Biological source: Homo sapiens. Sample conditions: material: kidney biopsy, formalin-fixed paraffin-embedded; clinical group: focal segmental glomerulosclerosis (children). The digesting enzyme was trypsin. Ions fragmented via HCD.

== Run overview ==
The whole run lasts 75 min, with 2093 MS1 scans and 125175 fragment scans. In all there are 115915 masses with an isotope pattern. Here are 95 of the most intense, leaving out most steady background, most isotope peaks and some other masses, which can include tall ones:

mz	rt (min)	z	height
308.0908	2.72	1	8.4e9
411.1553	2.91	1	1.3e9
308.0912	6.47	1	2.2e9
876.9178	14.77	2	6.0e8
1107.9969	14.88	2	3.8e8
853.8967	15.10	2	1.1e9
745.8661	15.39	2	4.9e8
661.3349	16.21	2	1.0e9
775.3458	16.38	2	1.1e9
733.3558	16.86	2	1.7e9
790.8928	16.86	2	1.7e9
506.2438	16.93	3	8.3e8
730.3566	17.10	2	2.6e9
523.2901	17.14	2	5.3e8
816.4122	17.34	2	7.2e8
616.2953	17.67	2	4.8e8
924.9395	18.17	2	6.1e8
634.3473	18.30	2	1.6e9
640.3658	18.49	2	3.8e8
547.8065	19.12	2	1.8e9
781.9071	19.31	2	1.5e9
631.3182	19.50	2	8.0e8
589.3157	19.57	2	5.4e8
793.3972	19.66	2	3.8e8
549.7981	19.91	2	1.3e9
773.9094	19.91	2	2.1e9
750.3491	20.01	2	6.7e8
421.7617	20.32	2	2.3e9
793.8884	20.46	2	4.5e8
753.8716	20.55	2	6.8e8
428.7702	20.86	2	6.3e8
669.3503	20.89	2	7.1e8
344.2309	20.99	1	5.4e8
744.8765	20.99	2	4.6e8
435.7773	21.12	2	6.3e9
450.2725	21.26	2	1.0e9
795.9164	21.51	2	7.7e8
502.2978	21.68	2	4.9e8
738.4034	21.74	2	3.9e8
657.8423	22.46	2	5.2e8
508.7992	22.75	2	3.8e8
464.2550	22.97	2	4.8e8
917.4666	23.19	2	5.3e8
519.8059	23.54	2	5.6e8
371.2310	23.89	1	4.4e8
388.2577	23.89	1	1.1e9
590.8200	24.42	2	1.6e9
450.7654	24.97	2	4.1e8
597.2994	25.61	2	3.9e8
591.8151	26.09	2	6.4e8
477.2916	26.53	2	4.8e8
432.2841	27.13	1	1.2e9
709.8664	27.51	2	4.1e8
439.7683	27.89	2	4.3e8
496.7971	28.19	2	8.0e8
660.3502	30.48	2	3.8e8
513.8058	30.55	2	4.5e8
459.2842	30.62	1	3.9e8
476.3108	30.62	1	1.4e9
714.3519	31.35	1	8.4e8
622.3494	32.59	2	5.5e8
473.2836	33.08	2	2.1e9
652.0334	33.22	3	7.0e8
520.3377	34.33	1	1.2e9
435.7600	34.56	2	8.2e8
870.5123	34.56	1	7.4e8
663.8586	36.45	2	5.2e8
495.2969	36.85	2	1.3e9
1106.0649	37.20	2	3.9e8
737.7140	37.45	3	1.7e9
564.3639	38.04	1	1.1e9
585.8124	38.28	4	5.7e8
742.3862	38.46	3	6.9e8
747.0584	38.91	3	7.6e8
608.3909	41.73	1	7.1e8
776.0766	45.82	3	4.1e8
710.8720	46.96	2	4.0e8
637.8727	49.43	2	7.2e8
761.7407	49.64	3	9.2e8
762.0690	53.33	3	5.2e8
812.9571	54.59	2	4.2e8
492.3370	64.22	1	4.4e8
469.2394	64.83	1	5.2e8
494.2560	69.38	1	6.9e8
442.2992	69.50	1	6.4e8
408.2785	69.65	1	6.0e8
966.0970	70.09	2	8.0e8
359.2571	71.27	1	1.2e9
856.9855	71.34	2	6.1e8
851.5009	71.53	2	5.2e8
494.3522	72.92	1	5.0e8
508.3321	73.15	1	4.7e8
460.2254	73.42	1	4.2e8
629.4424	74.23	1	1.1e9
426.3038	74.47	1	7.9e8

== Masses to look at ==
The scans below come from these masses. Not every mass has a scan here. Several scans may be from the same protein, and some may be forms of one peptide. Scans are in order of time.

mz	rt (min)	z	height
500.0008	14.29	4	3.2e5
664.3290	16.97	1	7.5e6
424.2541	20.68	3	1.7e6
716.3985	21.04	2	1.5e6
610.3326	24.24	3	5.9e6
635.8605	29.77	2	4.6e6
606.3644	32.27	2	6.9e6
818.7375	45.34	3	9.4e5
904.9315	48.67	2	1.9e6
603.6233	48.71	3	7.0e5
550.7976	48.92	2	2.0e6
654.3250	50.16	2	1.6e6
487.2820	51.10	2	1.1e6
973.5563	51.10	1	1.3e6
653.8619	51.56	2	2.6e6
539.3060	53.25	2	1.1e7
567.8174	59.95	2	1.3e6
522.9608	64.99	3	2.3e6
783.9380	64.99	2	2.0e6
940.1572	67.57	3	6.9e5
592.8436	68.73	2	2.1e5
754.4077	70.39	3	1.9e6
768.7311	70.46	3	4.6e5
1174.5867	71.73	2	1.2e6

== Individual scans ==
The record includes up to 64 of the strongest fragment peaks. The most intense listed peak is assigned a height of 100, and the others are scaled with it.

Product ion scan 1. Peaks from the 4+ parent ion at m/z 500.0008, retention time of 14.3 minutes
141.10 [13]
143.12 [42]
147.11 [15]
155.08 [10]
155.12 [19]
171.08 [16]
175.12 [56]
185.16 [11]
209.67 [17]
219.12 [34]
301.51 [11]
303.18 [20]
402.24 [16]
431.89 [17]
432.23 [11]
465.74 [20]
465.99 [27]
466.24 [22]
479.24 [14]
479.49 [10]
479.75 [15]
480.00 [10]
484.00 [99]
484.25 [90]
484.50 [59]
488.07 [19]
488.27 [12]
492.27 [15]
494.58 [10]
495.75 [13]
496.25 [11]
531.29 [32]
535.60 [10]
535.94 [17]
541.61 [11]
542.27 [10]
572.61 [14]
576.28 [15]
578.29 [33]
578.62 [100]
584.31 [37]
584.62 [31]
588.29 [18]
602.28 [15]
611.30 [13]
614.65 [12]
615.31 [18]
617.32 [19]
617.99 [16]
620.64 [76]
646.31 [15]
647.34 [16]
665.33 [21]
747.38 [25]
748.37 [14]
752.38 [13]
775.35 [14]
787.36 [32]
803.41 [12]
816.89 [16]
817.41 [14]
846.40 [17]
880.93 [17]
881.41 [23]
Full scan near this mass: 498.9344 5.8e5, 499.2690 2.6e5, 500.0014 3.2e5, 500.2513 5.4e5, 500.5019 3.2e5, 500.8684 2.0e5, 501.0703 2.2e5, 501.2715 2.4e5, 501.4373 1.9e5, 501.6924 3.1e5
Interpreted peaks: y1 (175.12), a2 (219.12), y2 (303.18), y3 (402.24), y10^3 (431.89), y4 (531.29), y13^3 (541.61), b9^2 (576.28), y15^3 (617.32), y5 (646.31), y10^2 (647.34), y12^2 (747.38), y6 (775.35), b7 (846.40)
Likeliest peptide: M(+15.99)VQEAEK(+14.02)YK(+14.02)AEDEVQR, probability 80%

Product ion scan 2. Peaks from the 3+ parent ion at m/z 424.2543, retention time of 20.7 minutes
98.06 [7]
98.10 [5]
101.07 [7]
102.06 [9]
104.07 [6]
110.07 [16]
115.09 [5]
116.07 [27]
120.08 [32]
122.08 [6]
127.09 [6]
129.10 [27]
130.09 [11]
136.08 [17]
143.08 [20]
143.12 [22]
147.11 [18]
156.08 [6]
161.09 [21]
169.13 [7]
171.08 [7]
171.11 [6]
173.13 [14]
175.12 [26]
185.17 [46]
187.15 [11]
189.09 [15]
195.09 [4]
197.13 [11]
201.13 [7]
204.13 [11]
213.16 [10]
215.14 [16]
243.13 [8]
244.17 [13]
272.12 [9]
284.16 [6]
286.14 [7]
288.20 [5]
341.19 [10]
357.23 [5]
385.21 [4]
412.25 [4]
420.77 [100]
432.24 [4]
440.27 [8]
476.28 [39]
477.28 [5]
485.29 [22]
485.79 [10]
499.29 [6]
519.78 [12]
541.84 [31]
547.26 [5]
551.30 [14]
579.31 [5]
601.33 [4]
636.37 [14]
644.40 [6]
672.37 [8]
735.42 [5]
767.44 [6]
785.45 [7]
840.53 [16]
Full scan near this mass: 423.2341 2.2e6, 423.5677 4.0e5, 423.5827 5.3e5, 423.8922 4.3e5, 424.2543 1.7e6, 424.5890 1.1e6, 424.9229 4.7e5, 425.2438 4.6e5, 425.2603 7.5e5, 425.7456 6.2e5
Interpreted peaks: Imm-E (102.06), a2 (161.09), b2-18 (171.08), y1 (175.12), b2 (189.09), b3-18 (284.16), y2 (288.20), y7-17^2 (412.25), y7^2 (420.77), y8-18^2 (476.28), y8^2 (485.29), y9^2 (541.84), y7 (840.53)
Likeliest peptide: STLEPVEK(+28.03)ALR, probability 80%

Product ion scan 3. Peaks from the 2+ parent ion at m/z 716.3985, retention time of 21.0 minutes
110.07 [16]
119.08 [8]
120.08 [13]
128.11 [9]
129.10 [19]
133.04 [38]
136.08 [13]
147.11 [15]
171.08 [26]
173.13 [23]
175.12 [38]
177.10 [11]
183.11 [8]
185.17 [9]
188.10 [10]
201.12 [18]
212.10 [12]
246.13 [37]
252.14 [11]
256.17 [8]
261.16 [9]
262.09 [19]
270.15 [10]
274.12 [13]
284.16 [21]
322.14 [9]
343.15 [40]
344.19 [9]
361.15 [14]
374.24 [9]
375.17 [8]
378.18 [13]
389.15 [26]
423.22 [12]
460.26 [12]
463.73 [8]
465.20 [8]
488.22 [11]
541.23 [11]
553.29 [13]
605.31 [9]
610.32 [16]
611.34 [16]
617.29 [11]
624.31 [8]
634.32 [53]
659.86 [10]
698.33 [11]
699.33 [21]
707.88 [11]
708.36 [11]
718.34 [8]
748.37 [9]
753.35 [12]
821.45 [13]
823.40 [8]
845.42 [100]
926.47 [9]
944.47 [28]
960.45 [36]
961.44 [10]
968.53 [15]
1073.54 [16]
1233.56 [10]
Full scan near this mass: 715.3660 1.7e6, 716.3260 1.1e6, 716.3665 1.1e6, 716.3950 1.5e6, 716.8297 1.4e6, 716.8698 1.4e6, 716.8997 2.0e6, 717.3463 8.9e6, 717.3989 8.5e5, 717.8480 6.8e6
Interpreted peaks: Imm-H (110.07), Imm-F (120.08), y1 (175.12), a2 (185.17), y8^2 (553.29), y9^2 (610.32), b5 (611.34), y10^2 (659.86), prec-17^2 (707.88), y6 (821.45), y7 (968.53)
Likeliest peptide: LVNHFVEEFK(+14.02)R, probability 40% / LVNHFVE(+14.02)EFKR, probability 15% / LVNHFVEE(+14.02)FKR, probability 15%

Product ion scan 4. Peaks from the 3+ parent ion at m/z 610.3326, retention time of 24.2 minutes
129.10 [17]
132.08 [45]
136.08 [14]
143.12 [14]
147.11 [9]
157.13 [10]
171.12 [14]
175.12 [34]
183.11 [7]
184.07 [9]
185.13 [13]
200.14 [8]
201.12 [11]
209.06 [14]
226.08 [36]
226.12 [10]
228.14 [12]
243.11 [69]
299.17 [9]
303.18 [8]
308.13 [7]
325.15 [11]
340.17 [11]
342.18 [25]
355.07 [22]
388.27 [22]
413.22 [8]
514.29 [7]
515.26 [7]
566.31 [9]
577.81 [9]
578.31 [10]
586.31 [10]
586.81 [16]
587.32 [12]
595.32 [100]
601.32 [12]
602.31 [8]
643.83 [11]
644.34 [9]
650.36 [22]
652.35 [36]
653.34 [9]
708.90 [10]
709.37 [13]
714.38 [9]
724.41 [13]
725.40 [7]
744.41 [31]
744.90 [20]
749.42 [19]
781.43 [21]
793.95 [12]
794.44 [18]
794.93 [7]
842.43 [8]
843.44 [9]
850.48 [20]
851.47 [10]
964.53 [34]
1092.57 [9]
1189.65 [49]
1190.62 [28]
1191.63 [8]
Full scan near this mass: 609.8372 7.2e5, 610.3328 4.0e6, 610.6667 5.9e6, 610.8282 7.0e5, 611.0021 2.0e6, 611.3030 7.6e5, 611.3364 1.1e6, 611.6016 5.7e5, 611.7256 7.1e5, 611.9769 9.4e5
Interpreted peaks: int. VA-28 (143.12), int. AL-28 (157.13), int. VA (171.12), y1 (175.12), int. TV-18 (183.11), int. AL (185.13), int. QV-28 (200.14), int. TV (201.12), b2-17 (226.08), int. PQ (226.12), int. QV (228.14), b2 (243.11), int. QVA (299.17), b3-17 (325.15), b3 (342.18), y3 (388.27), b4 (413.22), y10-18^2 (586.31), y10-17^2 (586.81), y10^2 (595.32), y11-17^2 (643.83), y5 (650.36), y11^2 (652.35), y12^2 (708.90), y13^2 (744.41), y6 (749.42), y14^2 (793.95), y14^2+i (794.44), y7 (850.48), y8 (964.53), y9 (1092.57), y10 (1189.65)
Likeliest peptide: NQVALNPQNTVFDAK(+14.02)R, probability 85%

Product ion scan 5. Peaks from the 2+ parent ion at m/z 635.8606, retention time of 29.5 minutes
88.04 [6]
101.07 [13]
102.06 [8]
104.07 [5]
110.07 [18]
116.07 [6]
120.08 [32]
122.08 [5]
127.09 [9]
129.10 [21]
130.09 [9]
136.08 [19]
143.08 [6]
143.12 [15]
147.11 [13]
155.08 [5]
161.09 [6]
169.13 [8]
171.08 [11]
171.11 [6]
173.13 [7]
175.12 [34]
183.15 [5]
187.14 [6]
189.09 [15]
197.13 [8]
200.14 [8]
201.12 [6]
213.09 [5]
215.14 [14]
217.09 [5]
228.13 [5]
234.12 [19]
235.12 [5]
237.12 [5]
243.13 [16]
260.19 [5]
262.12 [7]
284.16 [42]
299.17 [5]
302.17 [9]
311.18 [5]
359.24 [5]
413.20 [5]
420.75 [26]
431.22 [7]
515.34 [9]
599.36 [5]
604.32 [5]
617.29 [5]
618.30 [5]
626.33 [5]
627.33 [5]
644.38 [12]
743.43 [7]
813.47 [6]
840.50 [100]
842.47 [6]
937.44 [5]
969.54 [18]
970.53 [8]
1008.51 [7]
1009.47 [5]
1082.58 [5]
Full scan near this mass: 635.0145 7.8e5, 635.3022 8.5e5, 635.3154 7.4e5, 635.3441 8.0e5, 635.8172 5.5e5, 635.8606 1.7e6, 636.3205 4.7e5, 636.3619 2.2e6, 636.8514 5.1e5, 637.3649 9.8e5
Interpreted peaks: Imm-E (102.06), a2 (161.09), b2-18 (171.08), y1 (175.12), int. TL-28 (187.14), b2 (189.09), int. PV (197.13), int. TL (215.14), int. LE (243.13), b3-18 (284.16), b3 (302.17), y3 (359.24), b4-18 (413.20), y7^2 (420.75), b4 (431.22), y4 (515.34), b6 (627.33), y5 (644.38), y6 (743.43), y7 (840.50), y8 (969.54)
Likeliest peptide: STLEPVEK(+27.99)ALR, probability 90%

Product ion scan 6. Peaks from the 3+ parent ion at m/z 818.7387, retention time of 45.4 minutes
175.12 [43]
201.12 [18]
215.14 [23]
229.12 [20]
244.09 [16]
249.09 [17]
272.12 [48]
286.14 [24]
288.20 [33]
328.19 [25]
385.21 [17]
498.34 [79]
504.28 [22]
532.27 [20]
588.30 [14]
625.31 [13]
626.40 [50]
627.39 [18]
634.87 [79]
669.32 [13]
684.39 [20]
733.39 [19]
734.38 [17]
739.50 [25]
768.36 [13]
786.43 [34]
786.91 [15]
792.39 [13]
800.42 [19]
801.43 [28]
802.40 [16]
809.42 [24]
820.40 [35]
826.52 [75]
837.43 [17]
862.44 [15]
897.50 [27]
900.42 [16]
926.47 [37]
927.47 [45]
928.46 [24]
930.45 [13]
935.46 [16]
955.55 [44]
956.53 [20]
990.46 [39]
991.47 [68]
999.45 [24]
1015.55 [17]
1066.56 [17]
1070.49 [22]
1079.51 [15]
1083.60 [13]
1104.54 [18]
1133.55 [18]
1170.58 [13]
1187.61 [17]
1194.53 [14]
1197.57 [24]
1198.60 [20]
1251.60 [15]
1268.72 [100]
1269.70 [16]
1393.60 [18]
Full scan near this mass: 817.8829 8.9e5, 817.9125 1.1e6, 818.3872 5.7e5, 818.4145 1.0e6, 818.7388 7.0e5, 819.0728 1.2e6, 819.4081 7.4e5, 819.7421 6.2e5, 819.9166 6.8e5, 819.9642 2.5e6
Interpreted peaks: y1 (175.12), b2 (249.09), y2 (288.20), y4 (498.34), y5 (626.40), y6 (739.50), y7 (826.52), y8 (955.55), b8 (999.45), b9 (1070.49), y9 (1083.60)
Likeliest peptide: M(+15.99)TFYGHFVAGEDQESIQPLLR, probability 99%

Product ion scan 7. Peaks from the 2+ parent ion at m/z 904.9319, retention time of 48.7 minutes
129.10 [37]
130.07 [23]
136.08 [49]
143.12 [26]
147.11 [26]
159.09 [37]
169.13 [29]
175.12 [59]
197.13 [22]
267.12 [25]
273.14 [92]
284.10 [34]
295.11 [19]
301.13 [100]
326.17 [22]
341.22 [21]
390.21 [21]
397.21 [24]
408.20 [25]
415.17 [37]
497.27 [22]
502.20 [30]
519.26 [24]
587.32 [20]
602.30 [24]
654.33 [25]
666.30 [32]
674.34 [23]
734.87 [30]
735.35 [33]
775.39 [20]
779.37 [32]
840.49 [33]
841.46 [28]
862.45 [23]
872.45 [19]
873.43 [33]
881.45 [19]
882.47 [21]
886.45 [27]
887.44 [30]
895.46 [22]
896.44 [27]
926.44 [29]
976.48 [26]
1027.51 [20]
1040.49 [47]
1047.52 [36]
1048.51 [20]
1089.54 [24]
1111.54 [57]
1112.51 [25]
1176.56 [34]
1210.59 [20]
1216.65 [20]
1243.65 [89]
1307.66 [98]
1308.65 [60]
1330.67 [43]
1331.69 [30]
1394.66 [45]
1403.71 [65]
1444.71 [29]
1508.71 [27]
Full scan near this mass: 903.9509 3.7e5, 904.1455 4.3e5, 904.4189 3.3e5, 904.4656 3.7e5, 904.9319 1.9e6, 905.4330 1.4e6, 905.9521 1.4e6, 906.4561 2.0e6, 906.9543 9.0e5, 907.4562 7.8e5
Interpreted peaks: Imm-W (159.09), y1 (175.12), a2 (273.14), b2-17 (284.10), b2 (301.13), y3 (390.21), int. FIM(+15.99) (408.20), b3 (415.17), b4 (502.20), y4 (519.26), y11^2 (654.33), y5 (666.30), y6 (779.37), y7 (926.44), y8 (1040.49), y9-64 (1047.52), y9 (1111.54), y10 (1210.59), y11-64 (1243.65), y11 (1307.66), y12 (1394.66), y13 (1508.71)
Likeliest peptide: NWNSPVANFIM(+15.99)ESQR, probability 99%

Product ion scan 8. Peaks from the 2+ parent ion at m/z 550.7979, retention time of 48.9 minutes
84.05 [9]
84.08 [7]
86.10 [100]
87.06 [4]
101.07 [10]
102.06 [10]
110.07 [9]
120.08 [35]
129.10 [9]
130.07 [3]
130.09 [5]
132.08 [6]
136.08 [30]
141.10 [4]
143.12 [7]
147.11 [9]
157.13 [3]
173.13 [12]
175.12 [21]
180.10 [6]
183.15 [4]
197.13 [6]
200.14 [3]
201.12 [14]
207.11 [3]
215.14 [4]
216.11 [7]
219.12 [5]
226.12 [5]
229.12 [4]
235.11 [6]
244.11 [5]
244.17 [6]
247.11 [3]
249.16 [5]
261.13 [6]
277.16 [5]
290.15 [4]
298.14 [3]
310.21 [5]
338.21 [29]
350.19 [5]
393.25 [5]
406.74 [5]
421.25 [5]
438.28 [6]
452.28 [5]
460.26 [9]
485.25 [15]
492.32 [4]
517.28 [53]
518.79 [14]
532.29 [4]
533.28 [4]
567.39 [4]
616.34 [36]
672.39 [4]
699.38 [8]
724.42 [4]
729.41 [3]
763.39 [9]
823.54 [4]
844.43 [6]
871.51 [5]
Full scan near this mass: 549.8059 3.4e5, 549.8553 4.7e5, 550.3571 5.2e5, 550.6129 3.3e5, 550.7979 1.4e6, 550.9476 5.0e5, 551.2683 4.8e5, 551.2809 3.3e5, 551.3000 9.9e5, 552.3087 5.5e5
Interpreted peaks: a1 (84.05), Imm-L/I (86.10), Imm-Q (101.07), y1 (175.12), a2 (197.13), int. LD-28 (201.12), b2-18 (207.11), int. M(+15.99)V-28 (219.12), int. LD (229.12), int. M(+15.99)V (247.11), y2 (290.15), a3 (310.21), b3 (338.21), y4 (460.26), b4 (485.25), y5 (517.28), prec-64^2 (518.79), y6 (616.34), y7-64 (699.38), y7 (763.39)
Likeliest peptide: (-17.03)-QLLM(+15.99)VGGLDR, probability 99%

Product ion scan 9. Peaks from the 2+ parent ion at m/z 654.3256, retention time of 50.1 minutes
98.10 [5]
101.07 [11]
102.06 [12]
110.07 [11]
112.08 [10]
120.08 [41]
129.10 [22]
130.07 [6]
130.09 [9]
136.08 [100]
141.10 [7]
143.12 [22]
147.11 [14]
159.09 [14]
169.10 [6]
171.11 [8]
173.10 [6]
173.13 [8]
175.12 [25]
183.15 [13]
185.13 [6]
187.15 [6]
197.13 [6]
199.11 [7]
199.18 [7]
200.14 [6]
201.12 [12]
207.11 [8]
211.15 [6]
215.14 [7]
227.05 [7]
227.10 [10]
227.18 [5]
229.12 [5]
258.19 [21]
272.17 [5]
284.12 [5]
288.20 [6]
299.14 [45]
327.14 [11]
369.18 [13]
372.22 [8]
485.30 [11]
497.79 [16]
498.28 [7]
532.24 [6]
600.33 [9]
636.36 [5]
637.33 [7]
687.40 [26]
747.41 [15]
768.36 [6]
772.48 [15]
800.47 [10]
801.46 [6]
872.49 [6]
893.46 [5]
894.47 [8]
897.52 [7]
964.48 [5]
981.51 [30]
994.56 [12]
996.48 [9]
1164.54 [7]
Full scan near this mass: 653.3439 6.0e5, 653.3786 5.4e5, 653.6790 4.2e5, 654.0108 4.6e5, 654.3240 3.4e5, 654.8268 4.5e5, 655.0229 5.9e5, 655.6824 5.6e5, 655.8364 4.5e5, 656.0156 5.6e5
Interpreted peaks: none made
Likeliest peptide: unknown

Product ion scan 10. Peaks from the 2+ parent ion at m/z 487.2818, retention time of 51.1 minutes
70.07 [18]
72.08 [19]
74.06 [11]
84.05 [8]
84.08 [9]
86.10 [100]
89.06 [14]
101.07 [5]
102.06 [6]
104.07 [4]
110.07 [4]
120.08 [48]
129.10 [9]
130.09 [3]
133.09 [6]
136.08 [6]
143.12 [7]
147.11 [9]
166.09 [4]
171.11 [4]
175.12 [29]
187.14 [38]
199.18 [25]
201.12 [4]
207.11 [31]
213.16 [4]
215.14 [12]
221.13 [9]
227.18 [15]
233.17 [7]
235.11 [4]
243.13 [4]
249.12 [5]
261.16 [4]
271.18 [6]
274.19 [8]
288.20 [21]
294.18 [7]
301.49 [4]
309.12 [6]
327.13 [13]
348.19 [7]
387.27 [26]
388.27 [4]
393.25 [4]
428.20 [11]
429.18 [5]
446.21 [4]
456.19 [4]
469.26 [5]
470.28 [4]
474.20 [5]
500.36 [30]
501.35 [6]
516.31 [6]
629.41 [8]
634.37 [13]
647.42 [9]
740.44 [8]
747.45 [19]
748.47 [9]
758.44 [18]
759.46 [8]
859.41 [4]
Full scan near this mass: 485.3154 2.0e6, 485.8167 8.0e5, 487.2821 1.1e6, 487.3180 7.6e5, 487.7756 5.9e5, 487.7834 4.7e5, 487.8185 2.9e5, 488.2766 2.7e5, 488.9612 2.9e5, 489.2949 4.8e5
Interpreted peaks: Imm-V (72.08), Imm-T (74.06), a1 (84.05), Imm-L/I (86.10), Imm-Q (101.07), Imm-F (120.08), y1 (175.12), int. LV (213.16), int. TF-28 (221.13), int. FL-28 (233.17), int. TF (249.12), int. FL (261.16), y2-17 (271.18), y2 (288.20), b3-18 (309.12), b3 (327.13), y3 (387.27), a4 (446.21), b4-18 (456.19), b4 (474.20), y4 (500.36), y5 (647.42), y6 (748.47)
Likeliest peptide: (-17.03)-QNTFLVLR, probability 99%

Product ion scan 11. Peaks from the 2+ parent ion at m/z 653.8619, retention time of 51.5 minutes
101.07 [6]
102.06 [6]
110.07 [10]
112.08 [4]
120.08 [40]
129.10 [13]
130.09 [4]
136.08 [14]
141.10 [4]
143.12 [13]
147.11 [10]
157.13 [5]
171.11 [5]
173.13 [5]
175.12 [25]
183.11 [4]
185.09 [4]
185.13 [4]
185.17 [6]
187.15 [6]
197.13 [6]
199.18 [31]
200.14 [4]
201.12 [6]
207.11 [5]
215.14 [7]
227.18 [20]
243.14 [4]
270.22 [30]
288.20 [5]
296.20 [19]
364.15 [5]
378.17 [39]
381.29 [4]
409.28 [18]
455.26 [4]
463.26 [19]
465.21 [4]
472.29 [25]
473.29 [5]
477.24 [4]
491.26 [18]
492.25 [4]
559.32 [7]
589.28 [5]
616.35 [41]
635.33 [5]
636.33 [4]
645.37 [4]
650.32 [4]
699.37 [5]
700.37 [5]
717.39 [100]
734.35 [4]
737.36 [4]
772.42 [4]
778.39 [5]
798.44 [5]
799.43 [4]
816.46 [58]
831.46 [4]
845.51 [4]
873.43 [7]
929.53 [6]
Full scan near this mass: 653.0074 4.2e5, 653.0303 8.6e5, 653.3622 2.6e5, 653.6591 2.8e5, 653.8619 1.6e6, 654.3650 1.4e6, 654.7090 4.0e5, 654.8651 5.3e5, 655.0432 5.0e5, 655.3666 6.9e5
Interpreted peaks: int. VT-28 (173.13), y1 (175.12), int. VT-18 (183.11), int. SP (185.09), a2 (199.18), int. VT (201.12), b2 (227.18), y2 (288.20), int. C(+47.98)LV (364.15), b3 (378.17), y4-17 (455.26), a4 (463.26), y4 (472.29), int. IC(+47.98)LV (477.24), b4 (491.26), y5 (559.32), y6 (616.35), y7-18 (699.37), y7-17 (700.37), y7 (717.39), y8-18 (798.44), y8-17 (799.43), y8 (816.46)
Likeliest peptide: LIC(+47.98)LVTGSPSIR, probability 90%

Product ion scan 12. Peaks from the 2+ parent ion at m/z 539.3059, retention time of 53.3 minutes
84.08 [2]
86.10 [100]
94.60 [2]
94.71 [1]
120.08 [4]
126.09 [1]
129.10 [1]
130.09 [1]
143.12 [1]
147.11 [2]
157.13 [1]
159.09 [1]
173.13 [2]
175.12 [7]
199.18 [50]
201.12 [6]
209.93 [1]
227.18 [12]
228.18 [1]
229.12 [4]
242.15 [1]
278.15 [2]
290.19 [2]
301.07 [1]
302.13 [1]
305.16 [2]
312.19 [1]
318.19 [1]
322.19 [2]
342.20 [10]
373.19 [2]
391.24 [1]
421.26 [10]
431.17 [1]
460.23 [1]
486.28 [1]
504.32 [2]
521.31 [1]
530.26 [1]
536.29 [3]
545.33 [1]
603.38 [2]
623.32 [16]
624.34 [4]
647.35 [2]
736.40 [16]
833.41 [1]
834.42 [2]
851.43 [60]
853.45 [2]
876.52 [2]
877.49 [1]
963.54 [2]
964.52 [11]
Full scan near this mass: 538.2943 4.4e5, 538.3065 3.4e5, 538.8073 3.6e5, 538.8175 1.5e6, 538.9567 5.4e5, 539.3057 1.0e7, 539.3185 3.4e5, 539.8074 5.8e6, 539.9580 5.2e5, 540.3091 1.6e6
Interpreted peaks: Imm-L/I (86.10), Imm-F (120.08), int. IS-28 (173.13), y1 (175.12), a2 (199.18), int. IS (201.12), b2 (227.18), int. ID (229.12), int. SDV (302.13), y2-17 (305.16), y2 (322.19), b3 (342.20), y3 (421.26), y4 (536.29), y5 (623.32), y6 (736.40), y7 (851.43), y8 (964.52)
Likeliest peptide: IIDISDVFR, probability 99%

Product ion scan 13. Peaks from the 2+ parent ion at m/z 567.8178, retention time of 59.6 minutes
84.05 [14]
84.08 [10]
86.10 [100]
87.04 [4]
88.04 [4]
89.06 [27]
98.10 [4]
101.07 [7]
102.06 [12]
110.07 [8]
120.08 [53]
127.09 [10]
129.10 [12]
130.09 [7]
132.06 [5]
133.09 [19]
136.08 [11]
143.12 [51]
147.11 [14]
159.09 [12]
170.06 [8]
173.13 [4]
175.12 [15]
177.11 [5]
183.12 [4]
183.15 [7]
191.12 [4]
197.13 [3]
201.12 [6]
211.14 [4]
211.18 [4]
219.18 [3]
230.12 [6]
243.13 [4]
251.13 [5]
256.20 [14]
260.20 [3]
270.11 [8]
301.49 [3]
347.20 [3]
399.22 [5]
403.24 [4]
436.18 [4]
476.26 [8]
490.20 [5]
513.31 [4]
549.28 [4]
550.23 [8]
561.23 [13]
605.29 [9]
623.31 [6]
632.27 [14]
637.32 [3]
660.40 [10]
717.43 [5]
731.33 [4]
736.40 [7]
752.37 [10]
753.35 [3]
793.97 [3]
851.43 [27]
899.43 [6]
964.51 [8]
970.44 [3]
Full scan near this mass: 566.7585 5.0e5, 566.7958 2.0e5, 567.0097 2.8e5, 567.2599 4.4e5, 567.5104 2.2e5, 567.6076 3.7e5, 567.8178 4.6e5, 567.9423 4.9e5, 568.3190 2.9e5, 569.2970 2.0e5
Against scan 12, this peptide measures about 57.02 Da heavier. Recurring here: that scan's y1, y5, y6, y7 and y8. Moved by the same mass: that scan's b3 to 399.22.
Interpreted peaks: Imm-L/I (86.10), Imm-D (88.04), Imm-F (120.08), a1 (143.12), int. IS-28 (173.13), y1 (175.12), int. IS (201.12), a2 (256.20), b3 (399.22), y5 (623.31), y6 (736.40), y7 (851.43), y8 (964.51)
Likeliest peptide: (+57.02)-IIDISDVFR, probability 75%

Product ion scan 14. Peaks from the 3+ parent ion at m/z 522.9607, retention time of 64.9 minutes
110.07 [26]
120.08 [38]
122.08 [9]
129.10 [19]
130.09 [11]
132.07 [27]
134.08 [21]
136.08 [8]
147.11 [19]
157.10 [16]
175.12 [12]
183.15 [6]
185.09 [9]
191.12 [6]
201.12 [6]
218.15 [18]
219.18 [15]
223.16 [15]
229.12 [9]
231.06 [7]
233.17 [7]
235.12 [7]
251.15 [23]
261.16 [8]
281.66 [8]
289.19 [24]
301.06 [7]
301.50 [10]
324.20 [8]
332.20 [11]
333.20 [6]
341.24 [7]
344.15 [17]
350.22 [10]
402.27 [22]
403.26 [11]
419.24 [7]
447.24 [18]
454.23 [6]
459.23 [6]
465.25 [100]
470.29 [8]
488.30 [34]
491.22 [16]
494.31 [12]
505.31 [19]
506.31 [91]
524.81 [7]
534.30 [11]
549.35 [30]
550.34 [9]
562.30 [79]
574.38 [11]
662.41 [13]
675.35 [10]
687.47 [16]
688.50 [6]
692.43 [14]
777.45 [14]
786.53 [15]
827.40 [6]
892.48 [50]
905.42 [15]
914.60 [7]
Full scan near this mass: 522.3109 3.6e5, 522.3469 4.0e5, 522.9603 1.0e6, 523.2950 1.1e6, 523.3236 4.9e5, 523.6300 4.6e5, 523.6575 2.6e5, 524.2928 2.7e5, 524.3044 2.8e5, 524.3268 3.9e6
Interpreted peaks: Imm-H (110.07), Imm-F (120.08), y1-18 (129.10), y1-17 (130.09), y1 (147.11), y2-17 (201.12), y2 (218.15), a2 (223.16), int. LF-28 (233.17), b2 (251.15), int. LF (261.16), b5^2 (281.66), y3 (289.19), int. IDD (344.15), b3 (350.22), y4 (402.27), b4-18 (447.24), b4 (465.25), int. DDLF (491.22), a5 (534.30), y5 (549.35), b5 (562.30), y6 (662.41), b12^2 (675.35), y7 (777.45), y8 (892.48), b8 (905.42)
Likeliest peptide: HLVDPIDDLFLAAK, probability 99%

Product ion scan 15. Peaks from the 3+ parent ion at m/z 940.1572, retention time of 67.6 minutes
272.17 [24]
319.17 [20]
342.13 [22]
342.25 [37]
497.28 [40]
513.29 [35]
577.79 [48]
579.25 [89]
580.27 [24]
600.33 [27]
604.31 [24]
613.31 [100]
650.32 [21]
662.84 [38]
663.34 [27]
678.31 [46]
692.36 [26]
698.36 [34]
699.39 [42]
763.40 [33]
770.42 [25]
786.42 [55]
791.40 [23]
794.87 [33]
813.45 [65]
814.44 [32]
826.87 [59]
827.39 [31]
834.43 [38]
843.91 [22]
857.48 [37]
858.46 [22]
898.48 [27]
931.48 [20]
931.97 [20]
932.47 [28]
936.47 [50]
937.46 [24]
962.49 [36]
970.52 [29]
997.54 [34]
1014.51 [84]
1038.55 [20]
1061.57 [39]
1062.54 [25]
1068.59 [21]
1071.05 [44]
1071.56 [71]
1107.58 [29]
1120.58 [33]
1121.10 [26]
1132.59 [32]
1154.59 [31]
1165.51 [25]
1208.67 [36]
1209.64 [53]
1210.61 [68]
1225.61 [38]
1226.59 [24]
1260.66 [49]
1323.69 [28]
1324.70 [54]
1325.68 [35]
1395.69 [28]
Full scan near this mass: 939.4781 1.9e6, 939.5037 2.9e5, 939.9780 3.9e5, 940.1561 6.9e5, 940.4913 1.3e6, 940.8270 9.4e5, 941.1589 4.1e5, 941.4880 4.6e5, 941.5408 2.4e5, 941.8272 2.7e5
Interpreted peaks: none made
Likeliest peptide: unknown

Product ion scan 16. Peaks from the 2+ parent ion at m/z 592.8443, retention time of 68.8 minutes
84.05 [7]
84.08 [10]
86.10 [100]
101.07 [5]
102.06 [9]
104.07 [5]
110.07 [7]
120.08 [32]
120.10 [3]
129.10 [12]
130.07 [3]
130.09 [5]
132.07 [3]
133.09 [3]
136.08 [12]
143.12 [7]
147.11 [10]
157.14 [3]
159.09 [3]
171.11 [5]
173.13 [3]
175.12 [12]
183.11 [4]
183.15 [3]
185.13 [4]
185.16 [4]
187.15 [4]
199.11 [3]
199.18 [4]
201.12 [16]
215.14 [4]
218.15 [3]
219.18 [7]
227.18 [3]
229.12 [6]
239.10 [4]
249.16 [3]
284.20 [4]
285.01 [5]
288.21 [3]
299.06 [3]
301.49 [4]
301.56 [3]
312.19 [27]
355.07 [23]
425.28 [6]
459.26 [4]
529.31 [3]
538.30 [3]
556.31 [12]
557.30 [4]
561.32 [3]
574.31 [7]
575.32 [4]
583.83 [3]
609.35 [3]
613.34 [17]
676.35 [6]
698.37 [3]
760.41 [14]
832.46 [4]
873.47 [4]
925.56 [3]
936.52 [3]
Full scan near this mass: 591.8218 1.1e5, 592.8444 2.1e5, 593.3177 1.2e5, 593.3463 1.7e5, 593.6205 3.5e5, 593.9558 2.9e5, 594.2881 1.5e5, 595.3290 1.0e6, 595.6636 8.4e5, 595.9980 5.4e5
Interpreted peaks: Imm-K-17 (84.08), Imm-L/I (86.10), Imm-F (120.08), y1-18 (129.10), y1-17 (130.09), y1 (147.11), a2 (171.11), b2 (199.11), int. IL-28 (199.18), int. IL (227.18), a3 (284.20), b3 (312.19), b4 (425.28), y5 (459.26), y6-18 (538.30), y6 (556.31), prec-18^2 (583.83), y7 (613.34), y8 (760.41)
Likeliest peptide: (+27.99)-GILLFGPPGTGK, probability 85%

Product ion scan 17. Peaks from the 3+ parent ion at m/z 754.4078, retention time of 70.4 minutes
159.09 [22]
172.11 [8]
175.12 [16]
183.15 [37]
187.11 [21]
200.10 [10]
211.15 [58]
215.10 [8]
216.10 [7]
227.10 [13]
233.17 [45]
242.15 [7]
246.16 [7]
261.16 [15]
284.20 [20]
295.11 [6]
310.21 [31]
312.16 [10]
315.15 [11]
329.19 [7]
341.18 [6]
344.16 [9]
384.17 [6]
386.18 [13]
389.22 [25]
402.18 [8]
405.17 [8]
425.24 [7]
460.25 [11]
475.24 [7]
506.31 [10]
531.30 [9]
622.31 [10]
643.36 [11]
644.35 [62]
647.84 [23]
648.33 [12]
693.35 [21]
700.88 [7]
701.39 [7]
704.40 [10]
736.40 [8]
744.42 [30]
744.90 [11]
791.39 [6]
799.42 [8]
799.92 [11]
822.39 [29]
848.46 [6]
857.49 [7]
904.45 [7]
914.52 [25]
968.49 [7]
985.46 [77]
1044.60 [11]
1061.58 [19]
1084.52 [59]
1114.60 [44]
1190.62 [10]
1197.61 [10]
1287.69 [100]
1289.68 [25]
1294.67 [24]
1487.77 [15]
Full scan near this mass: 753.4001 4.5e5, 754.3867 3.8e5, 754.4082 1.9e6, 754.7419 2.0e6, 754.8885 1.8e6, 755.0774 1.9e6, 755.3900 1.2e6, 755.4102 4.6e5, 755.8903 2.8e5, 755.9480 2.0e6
Interpreted peaks: Imm-W (159.09), y1 (175.12), a2 (233.17), y2 (246.16), b2 (261.16), int. QAW (386.18), b3 (389.22), b4 (460.25), y4 (506.31), y9^2 (531.30), y5 (643.36), y11^2 (644.35), y12^2 (700.88), y6 (744.42), y14-18^2 (799.42), y14-17^2 (799.92), y7 (857.49), y8 (914.52), y9 (1061.58), y10 (1190.62), y11 (1287.69), y13 (1487.77)
Likeliest peptide: FIQAWQSLPEFGITHFIAR, probability 99%

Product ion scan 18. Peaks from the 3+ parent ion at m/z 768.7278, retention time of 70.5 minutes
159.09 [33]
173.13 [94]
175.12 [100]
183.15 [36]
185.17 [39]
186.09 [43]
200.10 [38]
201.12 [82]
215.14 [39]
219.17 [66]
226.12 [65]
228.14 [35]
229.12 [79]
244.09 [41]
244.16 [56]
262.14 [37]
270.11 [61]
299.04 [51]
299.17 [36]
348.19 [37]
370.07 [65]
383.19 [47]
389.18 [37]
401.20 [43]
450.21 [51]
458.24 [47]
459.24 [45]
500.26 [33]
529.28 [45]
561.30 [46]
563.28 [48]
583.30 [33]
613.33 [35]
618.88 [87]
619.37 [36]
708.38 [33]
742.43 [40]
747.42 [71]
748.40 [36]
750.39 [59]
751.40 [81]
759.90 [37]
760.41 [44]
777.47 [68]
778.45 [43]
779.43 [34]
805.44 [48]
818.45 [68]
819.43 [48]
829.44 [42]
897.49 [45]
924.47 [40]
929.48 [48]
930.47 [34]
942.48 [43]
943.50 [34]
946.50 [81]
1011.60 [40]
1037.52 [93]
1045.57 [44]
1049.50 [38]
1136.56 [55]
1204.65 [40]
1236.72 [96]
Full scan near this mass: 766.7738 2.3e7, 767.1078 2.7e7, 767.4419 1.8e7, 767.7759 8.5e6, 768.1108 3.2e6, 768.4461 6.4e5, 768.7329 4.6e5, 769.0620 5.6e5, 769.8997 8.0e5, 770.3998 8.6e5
Interpreted peaks: a2 (173.13), int. GAA (200.10), b2 (201.12), y2 (262.14), int. AVQ (299.17), y8-17^2 (401.20), y4 (450.21), y5 (563.28), y7 (747.42), y8 (818.45), y9-17 (929.48), y9 (946.50), y10 (1045.57)
Likeliest peptide: SINPDEAVAYGAAVQAAILMGDK, probability 90%

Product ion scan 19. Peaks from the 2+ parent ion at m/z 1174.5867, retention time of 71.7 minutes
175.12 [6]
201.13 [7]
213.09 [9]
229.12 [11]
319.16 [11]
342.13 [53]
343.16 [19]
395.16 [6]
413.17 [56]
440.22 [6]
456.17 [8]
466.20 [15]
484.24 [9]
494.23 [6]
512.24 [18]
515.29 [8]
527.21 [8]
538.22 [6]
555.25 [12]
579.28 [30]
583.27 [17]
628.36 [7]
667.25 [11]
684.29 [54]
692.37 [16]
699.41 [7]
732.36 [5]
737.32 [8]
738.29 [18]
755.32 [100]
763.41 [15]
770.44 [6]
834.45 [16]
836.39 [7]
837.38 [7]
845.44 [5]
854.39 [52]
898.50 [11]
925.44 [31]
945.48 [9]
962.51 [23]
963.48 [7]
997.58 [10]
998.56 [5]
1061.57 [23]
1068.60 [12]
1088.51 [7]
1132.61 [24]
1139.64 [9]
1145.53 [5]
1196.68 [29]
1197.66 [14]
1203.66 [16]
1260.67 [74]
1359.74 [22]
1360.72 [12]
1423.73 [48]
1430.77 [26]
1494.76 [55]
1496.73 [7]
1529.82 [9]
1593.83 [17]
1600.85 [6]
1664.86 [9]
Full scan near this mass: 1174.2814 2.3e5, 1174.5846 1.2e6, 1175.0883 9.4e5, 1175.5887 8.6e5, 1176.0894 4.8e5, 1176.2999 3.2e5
Interpreted peaks: a2 (201.13), int. PD (213.09), b2 (229.12), y3 (319.16), int. PDE (342.13), b3 (343.16), int. PDEA (413.17), b4 (440.22), int. NPDE (456.17), y4 (466.20), int. PDEAV (512.24), y5-64 (515.29), b5-17 (538.22), b5 (555.25), y5 (579.28), int. PDEAVA (583.27), b6-17 (667.25), b6 (684.29), y6 (692.37), y7-64 (699.41), b7-18 (737.32), b7-17 (738.29), b7 (755.32), y7 (763.41), y8-64 (770.44), y8 (834.45), b8-18 (836.39), b8-17 (837.38), b8 (854.39), y9-64 (898.50), b9 (925.44), y9-17 (945.48), y9 (962.51), y10 (1061.57), b10 (1088.51), y11 (1132.61), y12-64 (1139.64), b11 (1145.53), y13-64 (1196.68), y12 (1203.66), y13 (1260.67), y14-64 (1359.74), y14 (1423.73), y15-64 (1430.77), y15 (1494.76), b15-18 (1496.73), y16 (1593.83), y17 (1664.86)
Likeliest peptide: (+27.99)-SINPDEAVAYGAAVQAAILM(+15.99)GDK, probability 85%

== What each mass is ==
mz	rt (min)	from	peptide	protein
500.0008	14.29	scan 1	M(+15.99)VQEAEK(+14.02)YK(+14.02)AEDEVQR (uncertain)	HSPA1A, if the peptide is right
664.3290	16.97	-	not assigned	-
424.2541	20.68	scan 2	STLEPVEK(+28.03)ALR (uncertain)	HSPA1A (or a close relative), if the peptide is right
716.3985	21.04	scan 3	LVNHFVEEFK(+14.02)R (only a guess)	HSPA1A, if the peptide is right
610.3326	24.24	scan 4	NQVALNPQNTVFDAK(+14.02)R	HSPA1A
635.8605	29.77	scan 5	STLEPVEK(+27.99)ALR	HSPA1A (or a close relative)
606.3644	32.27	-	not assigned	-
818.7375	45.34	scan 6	M(+15.99)TFYGHFVAGEDQESIQPLLR	PRODH
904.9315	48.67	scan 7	NWNSPVANFIM(+15.99)ESQR	DARS2
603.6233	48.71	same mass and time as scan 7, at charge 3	NWNSPVANFIM(+15.99)ESQR	DARS2
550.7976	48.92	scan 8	(-17.03)-QLLM(+15.99)VGGLDR	DARS2
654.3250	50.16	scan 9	not assigned	-
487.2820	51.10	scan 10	(-17.03)-QNTFLVLR	DARS2
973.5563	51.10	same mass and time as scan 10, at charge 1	(-17.03)-QNTFLVLR	DARS2
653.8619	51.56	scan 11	LIC(+47.98)LVTGSPSIR	DARS2
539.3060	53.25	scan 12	IIDISDVFR	DARS2
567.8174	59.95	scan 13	(+57.02)-IIDISDVFR (uncertain)	DARS2, if the peptide is right
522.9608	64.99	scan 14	HLVDPIDDLFLAAK	DGLUCY
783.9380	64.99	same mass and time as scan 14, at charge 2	HLVDPIDDLFLAAK	DGLUCY
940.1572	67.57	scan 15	not assigned	-
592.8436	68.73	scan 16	(+27.99)-GILLFGPPGTGK	VPS4A (or a close relative)
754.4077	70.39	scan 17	FIQAWQSLPEFGITHFIAR	FERMT2
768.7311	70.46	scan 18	SINPDEAVAYGAAVQAAILMGDK	HSPA1A (or a close relative)
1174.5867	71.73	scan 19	(+27.99)-SINPDEAVAYGAAVQAAILM(+15.99)GDK	HSPA1A (or a close relative)

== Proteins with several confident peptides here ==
- Scans 4, 5, 18 and 19: 3 peptides of Heat shock 70 kDa protein 1A (HSPA1A, P0DMV8). These scans cover residues 57-72, 312-322 and 362-384 of its 641 residues. 2 of the peptides could also come from a close relative. Scans 1, 2 and 3 may belong here too.
- Scans 7, 8, 10, 11 and 12: 5 peptides of Aspartate--tRNA ligase, mitochondrial (DARS2, Q6PI48). These scans cover residues 77-84, 248-257, 341-349, 409-423 and 588-599 of its 645 residues. Scan 13 may belong here too.